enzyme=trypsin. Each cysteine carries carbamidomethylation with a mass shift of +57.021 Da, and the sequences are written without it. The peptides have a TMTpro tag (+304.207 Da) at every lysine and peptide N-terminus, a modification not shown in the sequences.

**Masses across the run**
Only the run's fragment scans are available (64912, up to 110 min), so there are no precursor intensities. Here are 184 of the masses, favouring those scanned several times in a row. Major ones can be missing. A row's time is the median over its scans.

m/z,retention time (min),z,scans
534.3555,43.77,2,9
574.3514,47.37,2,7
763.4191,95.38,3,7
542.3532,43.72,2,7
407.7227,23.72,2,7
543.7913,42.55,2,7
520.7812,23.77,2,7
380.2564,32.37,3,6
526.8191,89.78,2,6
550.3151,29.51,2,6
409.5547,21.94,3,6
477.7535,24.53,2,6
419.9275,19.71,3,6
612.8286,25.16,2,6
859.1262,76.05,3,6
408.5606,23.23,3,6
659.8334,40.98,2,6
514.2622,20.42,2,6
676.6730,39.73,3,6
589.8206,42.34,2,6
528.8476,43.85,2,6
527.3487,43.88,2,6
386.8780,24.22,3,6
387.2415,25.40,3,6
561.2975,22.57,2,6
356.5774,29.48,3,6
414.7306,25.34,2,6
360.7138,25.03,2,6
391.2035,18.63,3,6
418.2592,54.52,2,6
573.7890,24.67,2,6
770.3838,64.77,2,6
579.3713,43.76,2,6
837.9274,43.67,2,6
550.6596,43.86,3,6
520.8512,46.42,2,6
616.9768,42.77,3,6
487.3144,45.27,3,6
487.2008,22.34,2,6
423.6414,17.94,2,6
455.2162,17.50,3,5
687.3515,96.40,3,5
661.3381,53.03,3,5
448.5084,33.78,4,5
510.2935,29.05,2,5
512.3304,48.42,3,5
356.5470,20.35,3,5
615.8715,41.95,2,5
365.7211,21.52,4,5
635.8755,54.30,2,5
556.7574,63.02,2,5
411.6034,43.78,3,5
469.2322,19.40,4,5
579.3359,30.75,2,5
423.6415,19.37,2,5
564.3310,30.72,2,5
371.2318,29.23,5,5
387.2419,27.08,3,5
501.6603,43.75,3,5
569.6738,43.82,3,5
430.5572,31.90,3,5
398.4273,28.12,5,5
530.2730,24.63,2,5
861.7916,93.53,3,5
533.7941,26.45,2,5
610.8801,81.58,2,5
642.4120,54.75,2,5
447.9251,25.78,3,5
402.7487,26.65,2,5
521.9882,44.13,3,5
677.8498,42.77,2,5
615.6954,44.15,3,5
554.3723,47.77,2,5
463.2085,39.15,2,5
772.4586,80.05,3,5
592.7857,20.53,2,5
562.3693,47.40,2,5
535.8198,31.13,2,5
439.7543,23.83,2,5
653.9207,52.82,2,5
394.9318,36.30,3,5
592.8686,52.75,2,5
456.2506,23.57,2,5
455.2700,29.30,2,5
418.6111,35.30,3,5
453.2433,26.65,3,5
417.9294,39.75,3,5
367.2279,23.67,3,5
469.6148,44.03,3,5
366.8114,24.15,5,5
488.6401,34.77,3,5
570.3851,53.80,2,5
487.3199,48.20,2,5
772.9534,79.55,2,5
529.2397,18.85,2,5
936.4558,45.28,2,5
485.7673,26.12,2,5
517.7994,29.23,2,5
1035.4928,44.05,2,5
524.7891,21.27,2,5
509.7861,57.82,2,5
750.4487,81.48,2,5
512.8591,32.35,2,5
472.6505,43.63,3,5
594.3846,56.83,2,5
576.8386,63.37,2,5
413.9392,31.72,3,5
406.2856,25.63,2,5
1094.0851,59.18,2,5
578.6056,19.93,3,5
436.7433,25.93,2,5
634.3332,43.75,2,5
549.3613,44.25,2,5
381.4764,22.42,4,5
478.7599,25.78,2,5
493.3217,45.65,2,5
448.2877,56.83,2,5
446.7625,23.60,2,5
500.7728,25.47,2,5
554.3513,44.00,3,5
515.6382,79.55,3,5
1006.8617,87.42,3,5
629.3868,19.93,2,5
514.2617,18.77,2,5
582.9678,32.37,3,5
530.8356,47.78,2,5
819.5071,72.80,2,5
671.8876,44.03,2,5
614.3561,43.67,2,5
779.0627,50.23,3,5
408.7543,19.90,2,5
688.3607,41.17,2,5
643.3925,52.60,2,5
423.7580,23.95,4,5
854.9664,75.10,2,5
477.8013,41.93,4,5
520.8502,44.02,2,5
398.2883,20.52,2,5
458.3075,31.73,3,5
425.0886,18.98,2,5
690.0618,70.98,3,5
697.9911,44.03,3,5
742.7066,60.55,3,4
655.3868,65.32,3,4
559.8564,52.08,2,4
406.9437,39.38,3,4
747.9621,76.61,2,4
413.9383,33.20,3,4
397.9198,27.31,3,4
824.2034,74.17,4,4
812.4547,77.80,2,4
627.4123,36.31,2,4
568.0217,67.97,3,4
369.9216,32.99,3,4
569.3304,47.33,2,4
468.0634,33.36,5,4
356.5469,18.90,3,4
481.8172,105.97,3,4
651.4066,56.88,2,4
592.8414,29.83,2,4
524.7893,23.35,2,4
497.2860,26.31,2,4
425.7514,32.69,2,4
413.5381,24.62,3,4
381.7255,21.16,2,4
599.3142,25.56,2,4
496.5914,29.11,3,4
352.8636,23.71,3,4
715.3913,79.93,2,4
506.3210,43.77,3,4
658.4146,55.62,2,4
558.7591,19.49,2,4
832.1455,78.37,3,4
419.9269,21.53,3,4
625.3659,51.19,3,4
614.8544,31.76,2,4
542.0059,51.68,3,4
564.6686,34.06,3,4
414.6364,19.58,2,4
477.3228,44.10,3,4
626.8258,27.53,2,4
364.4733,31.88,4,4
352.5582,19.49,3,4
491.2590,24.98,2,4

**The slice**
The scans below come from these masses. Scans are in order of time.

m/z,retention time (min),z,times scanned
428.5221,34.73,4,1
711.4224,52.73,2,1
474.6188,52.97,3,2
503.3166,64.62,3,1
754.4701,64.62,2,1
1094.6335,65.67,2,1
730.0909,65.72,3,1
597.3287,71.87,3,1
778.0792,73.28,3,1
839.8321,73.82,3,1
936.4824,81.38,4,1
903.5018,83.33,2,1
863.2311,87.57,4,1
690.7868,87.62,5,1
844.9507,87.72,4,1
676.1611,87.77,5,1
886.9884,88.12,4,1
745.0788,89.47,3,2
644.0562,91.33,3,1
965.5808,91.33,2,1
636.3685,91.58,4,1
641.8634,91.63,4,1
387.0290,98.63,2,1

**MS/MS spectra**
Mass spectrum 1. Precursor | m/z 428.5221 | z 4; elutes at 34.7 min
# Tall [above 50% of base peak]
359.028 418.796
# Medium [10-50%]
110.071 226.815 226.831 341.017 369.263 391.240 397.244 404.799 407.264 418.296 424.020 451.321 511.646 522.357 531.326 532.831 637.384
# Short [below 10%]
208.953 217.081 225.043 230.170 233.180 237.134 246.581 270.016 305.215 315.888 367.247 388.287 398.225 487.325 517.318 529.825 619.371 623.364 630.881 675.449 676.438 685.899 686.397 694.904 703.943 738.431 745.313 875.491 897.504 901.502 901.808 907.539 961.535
Peptide: KVHTDAK
Certainty: 99%
What each peak is: imm. H = 110.071; tag ion = 305.215; b(1)^2 = 369.263; b(5)^3 = 397.244; b(2)^2 = 418.796; parent-H2O^4 = 424.020; y(1) = 451.321; b(3)^2 = 487.325; y(2) = 522.357; y(3)-H2O = 619.371; b(6)^2 = 630.881; y(3) = 637.384; y(4) = 738.431; y(5) = 875.491

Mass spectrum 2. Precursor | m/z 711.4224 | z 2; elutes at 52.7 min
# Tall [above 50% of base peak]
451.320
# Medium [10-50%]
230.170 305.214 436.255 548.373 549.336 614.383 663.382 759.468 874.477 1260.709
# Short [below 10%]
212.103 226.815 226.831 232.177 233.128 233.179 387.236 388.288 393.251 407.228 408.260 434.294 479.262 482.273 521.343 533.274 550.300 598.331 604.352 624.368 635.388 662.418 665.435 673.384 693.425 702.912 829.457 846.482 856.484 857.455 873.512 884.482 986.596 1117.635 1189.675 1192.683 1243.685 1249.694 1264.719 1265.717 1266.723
Peptide: MINPNPK
Certainty: 99%
What each peak is: NP internal = 212.103; tag ion = 305.214; a(1) = 408.260; y(1)-NH3 = 434.294; b(1) = 436.255; y(1) = 451.320; a(2) = 521.343; y(2) = 548.373; b(2) = 549.336; a(3) = 635.388; y(3) = 662.418; b(3) = 663.382; parent-NH3^2 = 702.912; y(4) = 759.468; a(5) = 846.482; b(5)-NH3 = 857.455; y(5) = 873.512; b(5) = 874.477; y(6) = 986.596

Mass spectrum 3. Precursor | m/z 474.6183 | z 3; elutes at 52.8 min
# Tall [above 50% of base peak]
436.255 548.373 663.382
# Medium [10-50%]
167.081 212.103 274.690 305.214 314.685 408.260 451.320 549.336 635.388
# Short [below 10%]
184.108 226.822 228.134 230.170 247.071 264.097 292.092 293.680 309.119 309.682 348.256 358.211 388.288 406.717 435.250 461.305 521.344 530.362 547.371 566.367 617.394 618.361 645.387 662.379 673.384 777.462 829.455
The same neutral mass as scan 2, at another charge and at about the same time. Recurring here: that scan's b(1), b(2), b(3), y(1) and y(2).
Peptide: MINPNPK
Certainty: 99%
What each peak is: NP-CO internal = 184.108; NP internal = 212.103; IN internal = 228.134; y(2)^2 = 274.690; tag ion = 305.214; a(1) = 408.260; b(1) = 436.255; y(1) = 451.320; a(2) = 521.344; y(2)-H2O = 530.362; y(2) = 548.373; b(2) = 549.336; a(3) = 635.388; y(3)-NH3 = 645.387; b(3) = 663.382

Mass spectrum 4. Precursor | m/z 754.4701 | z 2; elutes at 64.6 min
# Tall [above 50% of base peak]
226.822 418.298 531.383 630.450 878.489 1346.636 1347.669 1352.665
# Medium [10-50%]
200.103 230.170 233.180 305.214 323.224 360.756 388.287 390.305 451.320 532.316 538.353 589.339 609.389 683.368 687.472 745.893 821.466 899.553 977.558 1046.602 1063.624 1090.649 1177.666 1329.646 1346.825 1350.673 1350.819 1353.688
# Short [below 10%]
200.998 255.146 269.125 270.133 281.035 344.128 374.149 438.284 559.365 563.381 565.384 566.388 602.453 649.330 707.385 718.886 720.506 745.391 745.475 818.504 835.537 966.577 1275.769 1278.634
Peptide: ILVGPDASK
Certainty: 99%
What each peak is: tag ion = 305.214; a(1) = 390.305; b(1) = 418.298; y(1) = 451.320; b(2) = 531.383; y(2) = 538.353; a(3) = 602.453; y(3) = 609.389; b(3) = 630.450; b(4) = 687.472; y(4)-NH3 = 707.385; y(5) = 821.466; y(6) = 878.489; b(6) = 899.553; y(7) = 977.558; y(8) = 1090.649

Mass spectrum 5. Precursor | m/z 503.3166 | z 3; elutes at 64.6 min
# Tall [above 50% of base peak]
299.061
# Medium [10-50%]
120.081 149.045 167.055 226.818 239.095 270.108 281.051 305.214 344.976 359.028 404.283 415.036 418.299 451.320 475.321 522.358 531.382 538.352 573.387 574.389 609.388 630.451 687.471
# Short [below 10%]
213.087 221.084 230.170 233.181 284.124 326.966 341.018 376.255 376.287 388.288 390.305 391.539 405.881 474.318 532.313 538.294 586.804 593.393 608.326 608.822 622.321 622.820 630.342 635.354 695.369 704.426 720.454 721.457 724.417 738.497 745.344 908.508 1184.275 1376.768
Same neutral mass as scan 4, in a different charge state and at about the same time. The peaks in common include scan 4's b(1), b(2), b(3), b(4), y(1), y(2) and y(3).
Peptide: ILVGPDASK
Certainty: 99%
What each peak is: GPD internal = 270.108; PDA internal = 284.124; tag ion = 305.214; a(1) = 390.305; b(1) = 418.299; y(1) = 451.320; b(2) = 531.382; y(2) = 538.352; y(3) = 609.388; b(3) = 630.451; b(4) = 687.471; y(4) = 724.417

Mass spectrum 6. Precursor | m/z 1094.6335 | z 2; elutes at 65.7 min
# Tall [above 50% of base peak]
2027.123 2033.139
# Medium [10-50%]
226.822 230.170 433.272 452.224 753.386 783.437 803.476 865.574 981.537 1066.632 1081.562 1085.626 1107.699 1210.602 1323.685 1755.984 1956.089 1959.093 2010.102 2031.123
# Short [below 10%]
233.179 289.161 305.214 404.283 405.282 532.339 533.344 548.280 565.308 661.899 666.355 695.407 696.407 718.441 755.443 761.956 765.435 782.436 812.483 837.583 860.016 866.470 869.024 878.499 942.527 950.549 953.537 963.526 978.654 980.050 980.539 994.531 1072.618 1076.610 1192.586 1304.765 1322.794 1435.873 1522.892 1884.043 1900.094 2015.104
Peptide: QKLESQISTLYGGR
Certainty: 99%
What each peak is: y(3) = 289.161; tag ion = 305.214; a(1) = 405.282; b(1) = 433.272; y(4) = 452.224; y(5)-NH3 = 548.280; y(5) = 565.308; y(6) = 666.355; b(7)^2 = 718.441; y(7) = 753.386; b(8)^2 = 761.956; b(9)-H2O^2 = 803.476; b(9)^2 = 812.483; a(2) = 837.583; b(10)-H2O^2 = 860.016; b(2) = 865.574; y(8) = 866.470; b(10)^2 = 869.024; y(13)^2 = 878.499; b(11)^2 = 950.549; b(3) = 978.654; y(9) = 994.531; y(10) = 1081.562; parent-H2O^2 = 1085.626; b(4) = 1107.699; y(11)-H2O = 1192.586; y(11) = 1210.602; b(6) = 1322.794; y(12) = 1323.685; b(7) = 1435.873; b(8) = 1522.892; y(13) = 1755.984; b(11) = 1900.094

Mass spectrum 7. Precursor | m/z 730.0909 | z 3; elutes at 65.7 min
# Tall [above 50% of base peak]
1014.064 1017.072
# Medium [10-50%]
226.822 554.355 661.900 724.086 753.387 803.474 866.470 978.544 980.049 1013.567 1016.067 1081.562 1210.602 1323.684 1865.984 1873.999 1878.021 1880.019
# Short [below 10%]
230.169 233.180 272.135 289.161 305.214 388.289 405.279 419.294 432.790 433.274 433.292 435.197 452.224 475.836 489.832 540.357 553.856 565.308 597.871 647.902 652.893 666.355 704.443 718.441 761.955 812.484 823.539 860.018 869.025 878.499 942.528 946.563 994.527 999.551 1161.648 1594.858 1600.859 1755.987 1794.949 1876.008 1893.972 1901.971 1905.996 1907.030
Same neutral mass as scan 6, at another charge and at about the same time. Shared peaks include that scan's y(7), y(8), y(9), y(10), y(11), y(12), y(13) and y(13)^2.
Peptide: QKLESQISTLYGGR
Certainty: 99%
What each peak is: y(3)-NH3 = 272.135; y(3) = 289.161; tag ion = 305.214; a(1) = 405.279; b(1) = 433.274; b(2)^2 = 433.292; y(4)-NH3 = 435.197; y(4) = 452.224; b(3)^2 = 489.832; b(4)^2 = 554.355; y(5) = 565.308; b(5)^2 = 597.871; b(6)-H2O^2 = 652.893; b(6)^2 = 661.900; y(6) = 666.355; b(7)^2 = 718.441; parent-H2O^3 = 724.086; y(7) = 753.387; b(8)^2 = 761.955; b(9)-H2O^2 = 803.474; b(9)^2 = 812.484; b(10)-H2O^2 = 860.018; y(8) = 866.470; b(10)^2 = 869.025; y(13)^2 = 878.499; y(9) = 994.527; y(10) = 1081.562; y(11) = 1210.602; y(12) = 1323.684; y(13) = 1755.987

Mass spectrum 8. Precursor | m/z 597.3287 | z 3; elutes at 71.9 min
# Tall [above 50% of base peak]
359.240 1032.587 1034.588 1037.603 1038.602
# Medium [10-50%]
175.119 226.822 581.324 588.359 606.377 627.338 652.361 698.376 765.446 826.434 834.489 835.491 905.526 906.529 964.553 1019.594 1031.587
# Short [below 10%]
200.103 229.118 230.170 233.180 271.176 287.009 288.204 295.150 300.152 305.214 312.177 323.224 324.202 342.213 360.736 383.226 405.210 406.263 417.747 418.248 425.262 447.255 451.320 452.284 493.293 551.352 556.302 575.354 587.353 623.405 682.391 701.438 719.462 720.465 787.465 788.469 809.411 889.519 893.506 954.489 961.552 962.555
Peptide: FEALAGAQAAMIHR
Certainty: 99%
What each peak is: y(1) = 175.119; AGA internal = 200.103; y(2)-NH3 = 295.150; tag ion = 305.214; y(2) = 312.177; y(7)-NH3^2 = 405.210; y(3) = 425.262; b(1) = 452.284; y(4) = 556.302; b(2) = 581.324; y(5) = 627.338; b(3) = 652.361; y(6) = 698.376; b(4) = 765.446; y(7)-NH3 = 809.411; y(7) = 826.434; b(6) = 893.506; y(9) = 954.489
Further peaks fit a co-eluting peptide: TSLLDAIR, 2+, precursor 596.86. Ions: y(2) = 288.204; y(3) = 359.240; b(2) = 493.293; y(5) = 587.353; b(3) = 606.377; b(4) = 719.462; y(7) = 787.465; b(5) = 834.489; b(6) = 905.526

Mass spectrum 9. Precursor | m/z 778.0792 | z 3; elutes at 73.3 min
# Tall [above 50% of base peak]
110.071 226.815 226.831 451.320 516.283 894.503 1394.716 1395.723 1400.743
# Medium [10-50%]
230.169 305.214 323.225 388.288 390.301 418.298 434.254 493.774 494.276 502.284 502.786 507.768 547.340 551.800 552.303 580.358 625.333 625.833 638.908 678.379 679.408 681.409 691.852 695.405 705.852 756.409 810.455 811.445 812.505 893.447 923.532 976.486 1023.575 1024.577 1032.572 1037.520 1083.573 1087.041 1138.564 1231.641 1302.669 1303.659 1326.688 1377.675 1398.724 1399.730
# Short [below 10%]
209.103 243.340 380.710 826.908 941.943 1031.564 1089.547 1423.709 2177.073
Peptide: IFNTNHAFCLETEK
Certainty: 99%
What each peak is: imm. H = 110.071; tag ion = 305.214; a(1) = 390.301; b(1) = 418.298; y(1) = 451.320; b(6)-NH3^2 = 507.768; b(6)^2 = 516.283; b(7)^2 = 551.800; b(7)^2 13C = 552.303; y(2) = 580.358; b(8)^2 = 625.333; b(8)^2 13C = 625.833; b(3) = 679.408; y(3) = 681.409; y(4) = 810.455; b(5) = 894.503; y(5) = 923.532; b(6) = 1031.564; b(6) 13C = 1032.572; y(6) = 1083.573; b(8)-H2O = 1231.641

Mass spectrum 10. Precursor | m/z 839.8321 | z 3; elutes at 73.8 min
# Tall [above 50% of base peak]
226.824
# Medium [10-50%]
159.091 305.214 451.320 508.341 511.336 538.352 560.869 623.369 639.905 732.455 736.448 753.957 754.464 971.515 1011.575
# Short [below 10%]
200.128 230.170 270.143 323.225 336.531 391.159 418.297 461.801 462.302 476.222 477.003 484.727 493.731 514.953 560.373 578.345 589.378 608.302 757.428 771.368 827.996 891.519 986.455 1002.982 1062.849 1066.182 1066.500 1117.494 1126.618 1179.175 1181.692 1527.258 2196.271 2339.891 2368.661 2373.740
Peptide: KGQVVGTIDFQLN(+0.98)GK
Certainty: 99%
What each peak is: tag ion = 305.214; DFQ internal = 391.159; y(1) = 451.320; b(3)^2 = 461.801; b(3)^2 13C = 462.302; y(2) = 508.341; b(4)^2 = 511.336; b(5)^2 = 560.869; b(6)^2 = 589.378; y(3) = 623.369; b(7)^2 = 639.905; y(4) = 736.448; b(9)^2 = 753.957; b(9)^2 13C = 754.464; b(11)^2 = 891.519; y(6) = 1011.575; y(7) = 1126.618

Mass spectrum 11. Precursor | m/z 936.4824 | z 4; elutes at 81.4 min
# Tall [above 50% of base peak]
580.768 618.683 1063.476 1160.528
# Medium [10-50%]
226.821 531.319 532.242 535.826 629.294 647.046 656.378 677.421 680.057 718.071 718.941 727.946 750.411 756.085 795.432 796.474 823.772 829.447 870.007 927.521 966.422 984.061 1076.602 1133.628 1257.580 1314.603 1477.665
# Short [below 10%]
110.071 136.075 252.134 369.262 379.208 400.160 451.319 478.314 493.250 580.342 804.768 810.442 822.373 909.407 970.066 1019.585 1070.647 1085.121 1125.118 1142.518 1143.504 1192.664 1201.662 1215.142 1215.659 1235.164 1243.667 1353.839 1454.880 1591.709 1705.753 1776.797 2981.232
Peptide: KAFDLGITHFDLANNYGPPPGSAEENFGR
Certainty: 99%
What each peak is: imm. H = 110.071; imm. Y = 136.075; GPP internal = 252.134; b(1)^2 = 369.262; y(3) = 379.208; HFD internal = 400.160; b(3)^2 = 478.314; y(4) = 493.250; b(9)^3 = 531.319; y(10)^2 = 532.242; b(4)^2 = 535.826; b(10)^3 = 580.342; y(11)^2 = 580.768; b(11)^3 = 618.683; y(12)^2 = 629.294; b(12)^3 = 656.378; b(7)^2 = 677.421; b(13)^3 = 680.057; b(14)^3 = 718.071; b(8)-H2O^2 = 718.941; b(8)^2 = 727.946; b(15)^3 = 756.085; b(9)^2 = 796.474; b(16)^3 = 810.442; y(7) = 822.373; b(17)^3 = 829.447; b(10)^2 = 870.007; y(8) = 909.407; b(11)^2 = 927.521; y(9) = 966.422; b(12)^2 = 984.061; b(13)^2 = 1019.585; y(10) = 1063.476; b(4) = 1070.647; b(14)^2 = 1076.602; b(15)-NH3^2 = 1125.118; b(15)^2 = 1133.628; y(11)-H2O = 1142.518; y(11)-NH3 = 1143.504; y(11) = 1160.528; b(17)-NH3^2 = 1235.164; b(17)^2 = 1243.667; y(12) = 1257.580; y(13) = 1314.603; b(7) = 1353.839; b(8) = 1454.880; y(14) = 1477.665; y(15) = 1591.709; y(16) = 1705.753; y(17) = 1776.797

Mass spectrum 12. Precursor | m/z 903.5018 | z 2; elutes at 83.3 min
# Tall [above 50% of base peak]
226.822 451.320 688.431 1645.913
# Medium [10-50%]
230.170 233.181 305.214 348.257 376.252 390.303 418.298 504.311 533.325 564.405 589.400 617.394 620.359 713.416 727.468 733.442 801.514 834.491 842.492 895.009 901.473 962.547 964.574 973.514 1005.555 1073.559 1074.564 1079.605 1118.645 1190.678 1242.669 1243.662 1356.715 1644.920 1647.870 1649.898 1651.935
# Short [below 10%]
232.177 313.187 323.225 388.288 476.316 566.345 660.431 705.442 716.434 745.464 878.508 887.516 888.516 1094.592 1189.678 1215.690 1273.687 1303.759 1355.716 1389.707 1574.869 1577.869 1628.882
Peptide: IDSITAGMFDK
Certainty: 65%
Runners-up: LDSITAGMFDK [35%]
Mass alone cannot separate the I and L versions.
What each peak is for the leading candidate: tag ion = 305.214; a(1) = 390.303; b(1) = 418.298; y(1) = 451.320; b(2) = 533.325; y(2) = 566.345; b(3) = 620.359; a(4) = 705.442; y(3) = 713.416; b(4) = 733.442; b(5) = 834.491; b(6)-H2O = 887.516; y(5) = 901.473; b(7) = 962.547; y(7) = 1073.559; y(7) 13C = 1074.564; y(9) = 1273.687
Further peaks fit a co-eluting peptide: AQLAIYDYIK, 2+, precursor 903.54. Ions: b(2) = 504.311; y(2) = 564.405; b(3) = 617.394; b(4) = 688.431; y(3) = 727.468; b(5) = 801.514; y(4) = 842.492; b(6) = 964.574; y(5) = 1005.555; b(7) = 1079.605; y(6) = 1118.645; y(7) = 1189.678; b(8) = 1242.669

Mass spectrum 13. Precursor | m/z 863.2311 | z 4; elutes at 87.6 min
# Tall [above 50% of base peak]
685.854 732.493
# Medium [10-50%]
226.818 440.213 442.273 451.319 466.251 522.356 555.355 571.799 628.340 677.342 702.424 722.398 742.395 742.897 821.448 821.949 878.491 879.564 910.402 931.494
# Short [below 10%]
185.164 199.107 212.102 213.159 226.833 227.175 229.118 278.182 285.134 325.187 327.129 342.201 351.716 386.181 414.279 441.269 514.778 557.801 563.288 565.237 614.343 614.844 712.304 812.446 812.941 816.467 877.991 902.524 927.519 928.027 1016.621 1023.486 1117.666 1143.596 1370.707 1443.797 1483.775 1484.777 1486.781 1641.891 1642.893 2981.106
Peptide: HLFNDPNIDLIVIPTPNDTHFPLAK
Certainty: 99%
What each peak is: IV-CO internal = 185.164; PT internal = 199.107; PN internal = 212.102; IV internal = 213.159; LI internal = 227.175; ID internal = 229.118; b(2)^2 = 278.182; HF internal = 285.134; PNI internal = 325.187; NDP internal = 327.129; IDL internal = 342.201; b(3)^2 = 351.716; THF internal = 386.181; a(1) = 414.279; DPNI internal = 440.213; DLIV internal = 441.269; b(1) = 442.273; y(1) = 451.319; b(5)^2 = 466.251; b(6)^2 = 514.778; y(2) = 522.356; b(2) = 555.355; b(7)-NH3^2 = 563.288; PNDTH internal = 565.237; b(7)^2 = 571.799; b(8)^2 = 628.340; b(9)-NH3^2 = 677.342; b(9)^2 = 685.854; b(3) = 702.424; PNDTHF internal = 712.304; y(10)^2 = 722.398; y(4) = 732.493; b(10)^2 = 742.395; b(10)^2 13C = 742.897; y(12)-H2O^2 = 812.446; y(12)-NH3^2 = 812.941; b(4) = 816.467; y(12)^2 = 821.448; y(12)^2 13C = 821.949; y(13)^2 = 877.991; y(13)^2 13C = 878.491; y(5) = 879.564; y(14)^2 = 927.519; y(14)^2 13C = 928.027; b(5) = 931.494; y(6) = 1016.621; y(7) = 1117.666; b(9) = 1370.707; y(10) = 1443.797; b(10) = 1483.775; b(10) 13C = 1484.777; y(12) = 1641.891; y(12) 13C = 1642.893

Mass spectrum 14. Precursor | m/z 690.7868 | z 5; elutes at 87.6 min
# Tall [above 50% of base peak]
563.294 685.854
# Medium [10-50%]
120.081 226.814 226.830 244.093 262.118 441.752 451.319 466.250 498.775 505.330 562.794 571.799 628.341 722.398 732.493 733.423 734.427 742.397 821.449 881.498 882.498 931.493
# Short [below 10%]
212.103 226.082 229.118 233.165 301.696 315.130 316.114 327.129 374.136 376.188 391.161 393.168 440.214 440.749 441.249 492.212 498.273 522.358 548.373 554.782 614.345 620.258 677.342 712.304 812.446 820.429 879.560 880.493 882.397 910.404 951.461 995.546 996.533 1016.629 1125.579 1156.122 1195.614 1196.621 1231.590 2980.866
Same neutral mass as scan 13, at another charge and at about the same time. The peaks in common include scan 13's b(10)^2, y(1), y(2), y(4), y(5), y(6), y(10)^2 and y(12)^2.
Peptide: HLFNDPNIDLIVIPTPNDTHFPLAK
Certainty: 99%
What each peak is: imm. F = 120.081; PN internal = 212.103; ID internal = 229.118; FN internal = 262.118; NDP internal = 327.129; DPNI internal = 440.214; y(1) = 451.319; b(5)^2 = 466.250; y(2)-NH3 = 505.330; y(2) = 522.358; b(7)-H2O^2 = 562.794; b(7)^2 = 571.799; b(8)^2 = 628.341; b(9)-NH3^2 = 677.342; b(9)^2 = 685.854; PNDTHF internal = 712.304; y(10)^2 = 722.398; y(4) = 732.493; b(10)^2 = 742.397; y(12)-H2O^2 = 812.446; y(12)^2 = 821.449; y(5) = 879.560; b(5) = 931.493; b(15)-NH3^2 = 995.546; y(6) = 1016.629

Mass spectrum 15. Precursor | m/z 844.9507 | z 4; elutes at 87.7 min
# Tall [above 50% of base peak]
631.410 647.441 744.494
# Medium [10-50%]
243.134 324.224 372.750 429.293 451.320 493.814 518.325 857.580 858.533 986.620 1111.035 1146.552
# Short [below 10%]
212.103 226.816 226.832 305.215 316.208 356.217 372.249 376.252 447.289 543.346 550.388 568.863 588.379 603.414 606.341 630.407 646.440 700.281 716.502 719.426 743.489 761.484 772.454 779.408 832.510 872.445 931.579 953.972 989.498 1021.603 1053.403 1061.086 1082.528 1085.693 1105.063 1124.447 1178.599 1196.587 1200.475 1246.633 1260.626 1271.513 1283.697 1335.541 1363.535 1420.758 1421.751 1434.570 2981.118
Peptide: AAALILEVAGGEAYADHHDFYPNPVK
Certainty: 99%
What each peak is: PN internal = 212.103; LE internal = 243.134; tag ion = 305.215; y(3)^2 = 324.224; ILE internal = 356.217; b(1) = 376.252; b(2) = 447.289; y(1) = 451.320; b(3) = 518.325; y(2) = 550.388; a(4) = 603.414; b(4) = 631.410; y(3) = 647.441; a(5) = 716.502; b(5) = 744.494; y(4) = 761.484; y(10)^2 = 779.408; b(6) = 857.580; y(5) = 858.533; y(12)^2 = 872.445; y(13)^2 = 953.972; b(7) = 986.620; y(14)^2 = 989.498; y(6) = 1021.603; y(16)^2 = 1082.528; b(8) = 1085.693; b(19)^2 = 1105.063; y(17)^2 = 1111.035; y(18)^2 = 1146.552; b(20)^2 = 1178.599; y(8) = 1283.697; y(9) = 1420.758; y(9) 13C = 1421.751

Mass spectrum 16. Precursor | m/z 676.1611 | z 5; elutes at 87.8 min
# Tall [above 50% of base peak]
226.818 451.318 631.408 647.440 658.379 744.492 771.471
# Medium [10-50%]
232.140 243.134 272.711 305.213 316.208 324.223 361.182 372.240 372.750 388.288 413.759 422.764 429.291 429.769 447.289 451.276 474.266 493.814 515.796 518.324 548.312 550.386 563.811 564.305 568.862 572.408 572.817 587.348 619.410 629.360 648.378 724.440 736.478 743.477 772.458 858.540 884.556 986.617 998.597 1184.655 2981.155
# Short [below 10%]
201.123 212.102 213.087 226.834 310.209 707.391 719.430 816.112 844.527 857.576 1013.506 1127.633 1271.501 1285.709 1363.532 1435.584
Same neutral mass as scan 15, at another charge and at about the same time. Shared peaks include that scan's b(5), b(6), b(7), y(1), y(2), y(3), y(3)^2 and y(5).
Peptide: AAALILEVAGGEAYADHHDFYPNPVK
Certainty: 90%
What each peak is: tag ion = 305.213; y(3)^2 = 324.223; y(5)^2 = 429.769; b(2) = 447.289; y(1) = 451.318; b(3) = 518.324; y(2) = 550.386; b(4) = 631.408; y(3) = 647.440; b(5) = 744.492; b(6) = 857.576; y(5) = 858.540; b(7) = 986.617

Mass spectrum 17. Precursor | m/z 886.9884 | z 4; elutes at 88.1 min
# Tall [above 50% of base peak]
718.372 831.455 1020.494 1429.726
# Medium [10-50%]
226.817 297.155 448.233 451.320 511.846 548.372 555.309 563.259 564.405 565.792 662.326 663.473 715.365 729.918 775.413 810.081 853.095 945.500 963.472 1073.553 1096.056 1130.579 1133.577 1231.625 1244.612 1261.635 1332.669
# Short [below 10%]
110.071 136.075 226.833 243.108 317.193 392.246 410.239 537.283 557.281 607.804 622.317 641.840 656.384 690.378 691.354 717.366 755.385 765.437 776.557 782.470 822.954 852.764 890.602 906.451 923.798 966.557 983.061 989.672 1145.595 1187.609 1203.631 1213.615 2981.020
Peptide: SKLENMFANMTEGEVHEVNIVLK
Certainty: 99%
What each peak is: imm. H = 110.071; b(1) = 392.246; y(1) = 451.320; y(2) = 564.405; b(6)^2 = 656.384; y(3) = 663.473; b(7)^2 = 729.918; b(8)^2 = 765.437; y(4) = 776.557; b(17)^3 = 852.764; b(17)^3 13C = 853.095; y(5) = 890.602; b(19)^3 = 923.798; y(6) = 989.672; b(14)^2 = 1096.056; b(15)^2 = 1145.595; y(19)-NH3^2 = 1231.625
Further peaks fit a co-eluting peptide: SYYINQGTPAQLGGMLVDMAAR, 3+, precursor 887.45. Ions: y(3) = 317.193; y(4) = 448.233; b(2) = 555.309; y(5) = 563.259; y(6) = 662.326; b(3) = 718.372; y(7) = 775.413; b(4) = 831.455; y(8) = 906.451; b(5) = 945.500; y(9) = 963.472; y(10) = 1020.494; b(6) = 1073.553; b(7) = 1130.579; y(11) = 1133.577; y(12) = 1261.635; y(14) = 1429.726

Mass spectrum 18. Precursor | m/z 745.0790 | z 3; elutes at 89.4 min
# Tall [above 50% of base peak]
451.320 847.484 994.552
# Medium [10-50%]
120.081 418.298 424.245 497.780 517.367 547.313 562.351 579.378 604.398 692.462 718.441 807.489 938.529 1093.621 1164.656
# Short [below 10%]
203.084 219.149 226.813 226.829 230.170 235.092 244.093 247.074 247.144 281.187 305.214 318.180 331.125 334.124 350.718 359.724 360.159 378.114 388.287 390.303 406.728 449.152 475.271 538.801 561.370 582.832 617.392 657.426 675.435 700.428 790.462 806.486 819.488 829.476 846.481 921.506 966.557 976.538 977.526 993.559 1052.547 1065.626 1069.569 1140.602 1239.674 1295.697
Peptide: LVSNEFVAMMDLQK
Certainty: 99%
What each peak is: imm. F = 120.081; AM internal = 203.084; FV-CO internal = 219.149; NE internal = 244.093; MD internal = 247.074; FV internal = 247.144; tag ion = 305.214; FVA internal = 318.180; SNE internal = 331.125; AMM internal = 334.124; MDL internal = 360.159; MMD internal = 378.114; a(1) = 390.303; b(1) = 418.298; AMMD internal = 449.152; y(1) = 451.320; b(2) = 517.367; y(2)-H2O = 561.370; y(2)-NH3 = 562.351; y(2) = 579.378; b(3) = 604.398; y(3)-NH3 = 675.435; y(3) = 692.462; b(4)-H2O = 700.428; b(4) = 718.441; y(4)-NH3 = 790.462; y(4) = 807.489; a(5) = 819.488; b(5)-H2O = 829.476; b(5) = 847.484; y(5)-NH3 = 921.506; y(5) = 938.529; a(6) = 966.557; b(6)-H2O = 976.538; b(6)-NH3 = 977.526; b(6) = 994.552; y(6)-NH3 = 1052.547; a(7) = 1065.626; y(6) = 1069.569; b(7) = 1093.621; y(7) = 1140.602; b(8) = 1164.656; y(8) = 1239.674; b(9) = 1295.697

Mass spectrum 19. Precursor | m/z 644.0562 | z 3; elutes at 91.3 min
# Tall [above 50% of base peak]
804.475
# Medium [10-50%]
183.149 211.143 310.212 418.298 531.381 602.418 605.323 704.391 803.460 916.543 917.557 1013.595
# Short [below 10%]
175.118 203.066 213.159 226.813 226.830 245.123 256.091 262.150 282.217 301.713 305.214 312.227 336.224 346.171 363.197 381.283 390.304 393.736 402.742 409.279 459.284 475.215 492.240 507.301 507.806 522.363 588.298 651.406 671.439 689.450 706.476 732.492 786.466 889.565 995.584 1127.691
Peptide: LLASDIPLVVIETSR
Certainty: 99%
What each peak is: y(1) = 175.118; IP-CO internal = 183.149; SD internal = 203.066; IP internal = 211.143; LV internal = 213.159; y(2)-NH3 = 245.123; y(2) = 262.150; tag ion = 305.214; PLV internal = 310.212; LVV internal = 312.227; y(3)-NH3 = 346.171; y(3) = 363.197; a(1) = 390.304; PLVV internal = 409.279; b(1) = 418.298; y(4)-NH3 = 475.215; y(4) = 492.240; y(9)^2 = 507.301; PLVVI internal = 522.363; b(2) = 531.381; y(5)-NH3 = 588.298; b(3) = 602.418; y(5) = 605.323; PLVVIE internal = 651.406; b(4)-H2O = 671.439; b(4) = 689.450; y(6) = 704.391; b(5)-H2O = 786.466; y(7) = 803.460; b(5) = 804.475; a(6) = 889.565; y(8) = 916.543; b(6) = 917.557; y(9)-H2O = 995.584; y(9) = 1013.595; b(8) = 1127.691

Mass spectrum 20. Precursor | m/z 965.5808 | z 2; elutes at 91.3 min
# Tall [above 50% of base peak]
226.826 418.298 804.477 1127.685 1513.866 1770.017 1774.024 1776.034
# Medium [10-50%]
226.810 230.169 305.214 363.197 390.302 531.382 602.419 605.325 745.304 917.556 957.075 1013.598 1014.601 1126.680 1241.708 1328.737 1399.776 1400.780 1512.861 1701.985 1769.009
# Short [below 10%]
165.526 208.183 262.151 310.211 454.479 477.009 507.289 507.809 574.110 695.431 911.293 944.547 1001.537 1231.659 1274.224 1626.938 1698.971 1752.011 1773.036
Same neutral mass as scan 19, at another charge and at about the same time. The peaks in common include that scan's b(2), b(3), b(5), b(6), y(2), y(3), y(5) and y(9).
Peptide: LLASDIPLVVIETSR
Certainty: 99%
What each peak is: y(2) = 262.151; tag ion = 305.214; PLV internal = 310.211; y(3) = 363.197; a(1) = 390.302; b(1) = 418.298; b(2) = 531.382; b(3) = 602.419; y(5) = 605.325; b(5) = 804.477; b(6) = 917.556; parent-NH3^2 = 957.075; y(9) = 1013.598; y(9) 13C = 1014.601; y(10) = 1126.680; y(10) 13C = 1127.685; y(11) = 1241.708; y(12) = 1328.737; y(13) = 1399.776; y(13) 13C = 1400.780; y(14) = 1512.861

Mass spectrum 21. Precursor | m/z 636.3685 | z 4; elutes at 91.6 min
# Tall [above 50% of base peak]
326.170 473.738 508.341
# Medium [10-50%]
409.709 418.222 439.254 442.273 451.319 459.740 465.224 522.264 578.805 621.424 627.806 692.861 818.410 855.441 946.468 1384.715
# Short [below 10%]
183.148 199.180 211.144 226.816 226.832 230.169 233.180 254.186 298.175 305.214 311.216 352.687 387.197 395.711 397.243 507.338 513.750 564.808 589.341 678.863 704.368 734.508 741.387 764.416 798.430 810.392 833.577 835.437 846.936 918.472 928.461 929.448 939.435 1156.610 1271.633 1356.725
Peptide: HFDNQPIDLPLDVLLGK
Certainty: 99%
What each peak is: PI-CO internal = 183.148; PI internal = 211.144; tag ion = 305.214; y(3)^2 = 311.216; PID internal = 326.170; b(3)^2 = 352.687; b(4)^2 = 409.709; PIDL internal = 439.254; b(1) = 442.273; y(1) = 451.319; b(5)-NH3^2 = 465.224; b(5)^2 = 473.738; y(2) = 508.341; b(6)-NH3^2 = 513.750; b(6)^2 = 522.264; b(7)^2 = 578.805; b(2) = 589.341; y(3) = 621.424; b(8)-NH3^2 = 627.806; b(9)^2 = 692.861; b(3) = 704.368; y(4) = 734.508; b(10)^2 = 741.387; b(4) = 818.410; y(5) = 833.577; b(12)-NH3^2 = 846.936; b(12)^2 = 855.441; a(5) = 918.472; b(5)-H2O = 928.461; b(5)-NH3 = 929.448; b(5) = 946.468; b(7) = 1156.610; b(8) = 1271.633; a(9) = 1356.725; b(9) = 1384.715

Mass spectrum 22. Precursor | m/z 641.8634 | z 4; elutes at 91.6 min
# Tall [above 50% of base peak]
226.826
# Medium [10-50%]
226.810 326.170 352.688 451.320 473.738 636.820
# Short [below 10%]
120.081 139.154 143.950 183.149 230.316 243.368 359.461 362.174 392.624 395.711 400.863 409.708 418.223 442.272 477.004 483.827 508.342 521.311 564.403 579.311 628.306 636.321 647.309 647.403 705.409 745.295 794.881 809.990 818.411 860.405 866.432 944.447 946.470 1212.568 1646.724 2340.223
Relative to scan 21, this peptide measures about 21.98 Da heavier. The peaks in common include scan 21's b(1), b(3)^2, b(4), b(4)^2, b(5), b(5)^2, y(1) and y(2). Moved by the same mass, divided by the ion's charge: scan 21's b(12)^2 to 866.432.
Peptide: HFDNQPIDLPLDVLLGK + a sodium ion in place of a proton (+21.982 Da) (site open)
Certainty: 90%
What each peak is: imm. F = 120.081; PID internal = 326.170; b(3)^2 = 352.688; b(4)^2 = 409.708; b(1) = 442.272; y(1) = 451.320; b(5)^2 = 473.738; y(2) = 508.342; b(8)^2 = 636.321; b(8)^2 13C = 636.820; y(9)^2 = 647.403; y(12)^2 = 809.990; b(4) = 818.411; b(12)^2 = 866.432; b(5) = 946.470

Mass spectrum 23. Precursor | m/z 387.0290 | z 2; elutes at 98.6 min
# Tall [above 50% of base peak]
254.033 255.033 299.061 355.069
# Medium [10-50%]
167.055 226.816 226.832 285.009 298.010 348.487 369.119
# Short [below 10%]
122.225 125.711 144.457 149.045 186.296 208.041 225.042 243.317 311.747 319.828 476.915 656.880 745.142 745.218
Peptide: not identified

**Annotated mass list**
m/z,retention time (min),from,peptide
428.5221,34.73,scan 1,KVHTDAK
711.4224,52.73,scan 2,MINPNPK
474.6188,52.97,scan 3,MINPNPK
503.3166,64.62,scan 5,ILVGPDASK
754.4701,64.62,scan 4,ILVGPDASK
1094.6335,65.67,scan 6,QKLESQISTLYGGR
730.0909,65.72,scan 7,QKLESQISTLYGGR
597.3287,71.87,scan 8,FEALAGAQAAMIHR
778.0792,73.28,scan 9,IFNTNHAFCLETEK
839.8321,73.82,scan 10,KGQVVGTIDFQLN(+0.98)GK
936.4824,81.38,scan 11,KAFDLGITHFDLANNYGPPPGSAEENFGR
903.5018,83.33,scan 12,IDSITAGMFDK (I or L uncertain)
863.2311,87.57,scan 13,HLFNDPNIDLIVIPTPNDTHFPLAK
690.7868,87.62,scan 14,HLFNDPNIDLIVIPTPNDTHFPLAK
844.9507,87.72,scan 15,AAALILEVAGGEAYADHHDFYPNPVK
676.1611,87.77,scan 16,AAALILEVAGGEAYADHHDFYPNPVK
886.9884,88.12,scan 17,SKLENMFANMTEGEVHEVNIVLK
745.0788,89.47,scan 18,LVSNEFVAMMDLQK
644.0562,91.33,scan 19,LLASDIPLVVIETSR
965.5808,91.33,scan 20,LLASDIPLVVIETSR
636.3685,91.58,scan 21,HFDNQPIDLPLDVLLGK
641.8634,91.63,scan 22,HFDNQPIDLPLDVLLGK with a sodium ion in place of a proton (+21.982 Da) (unlocalised)
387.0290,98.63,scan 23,unknown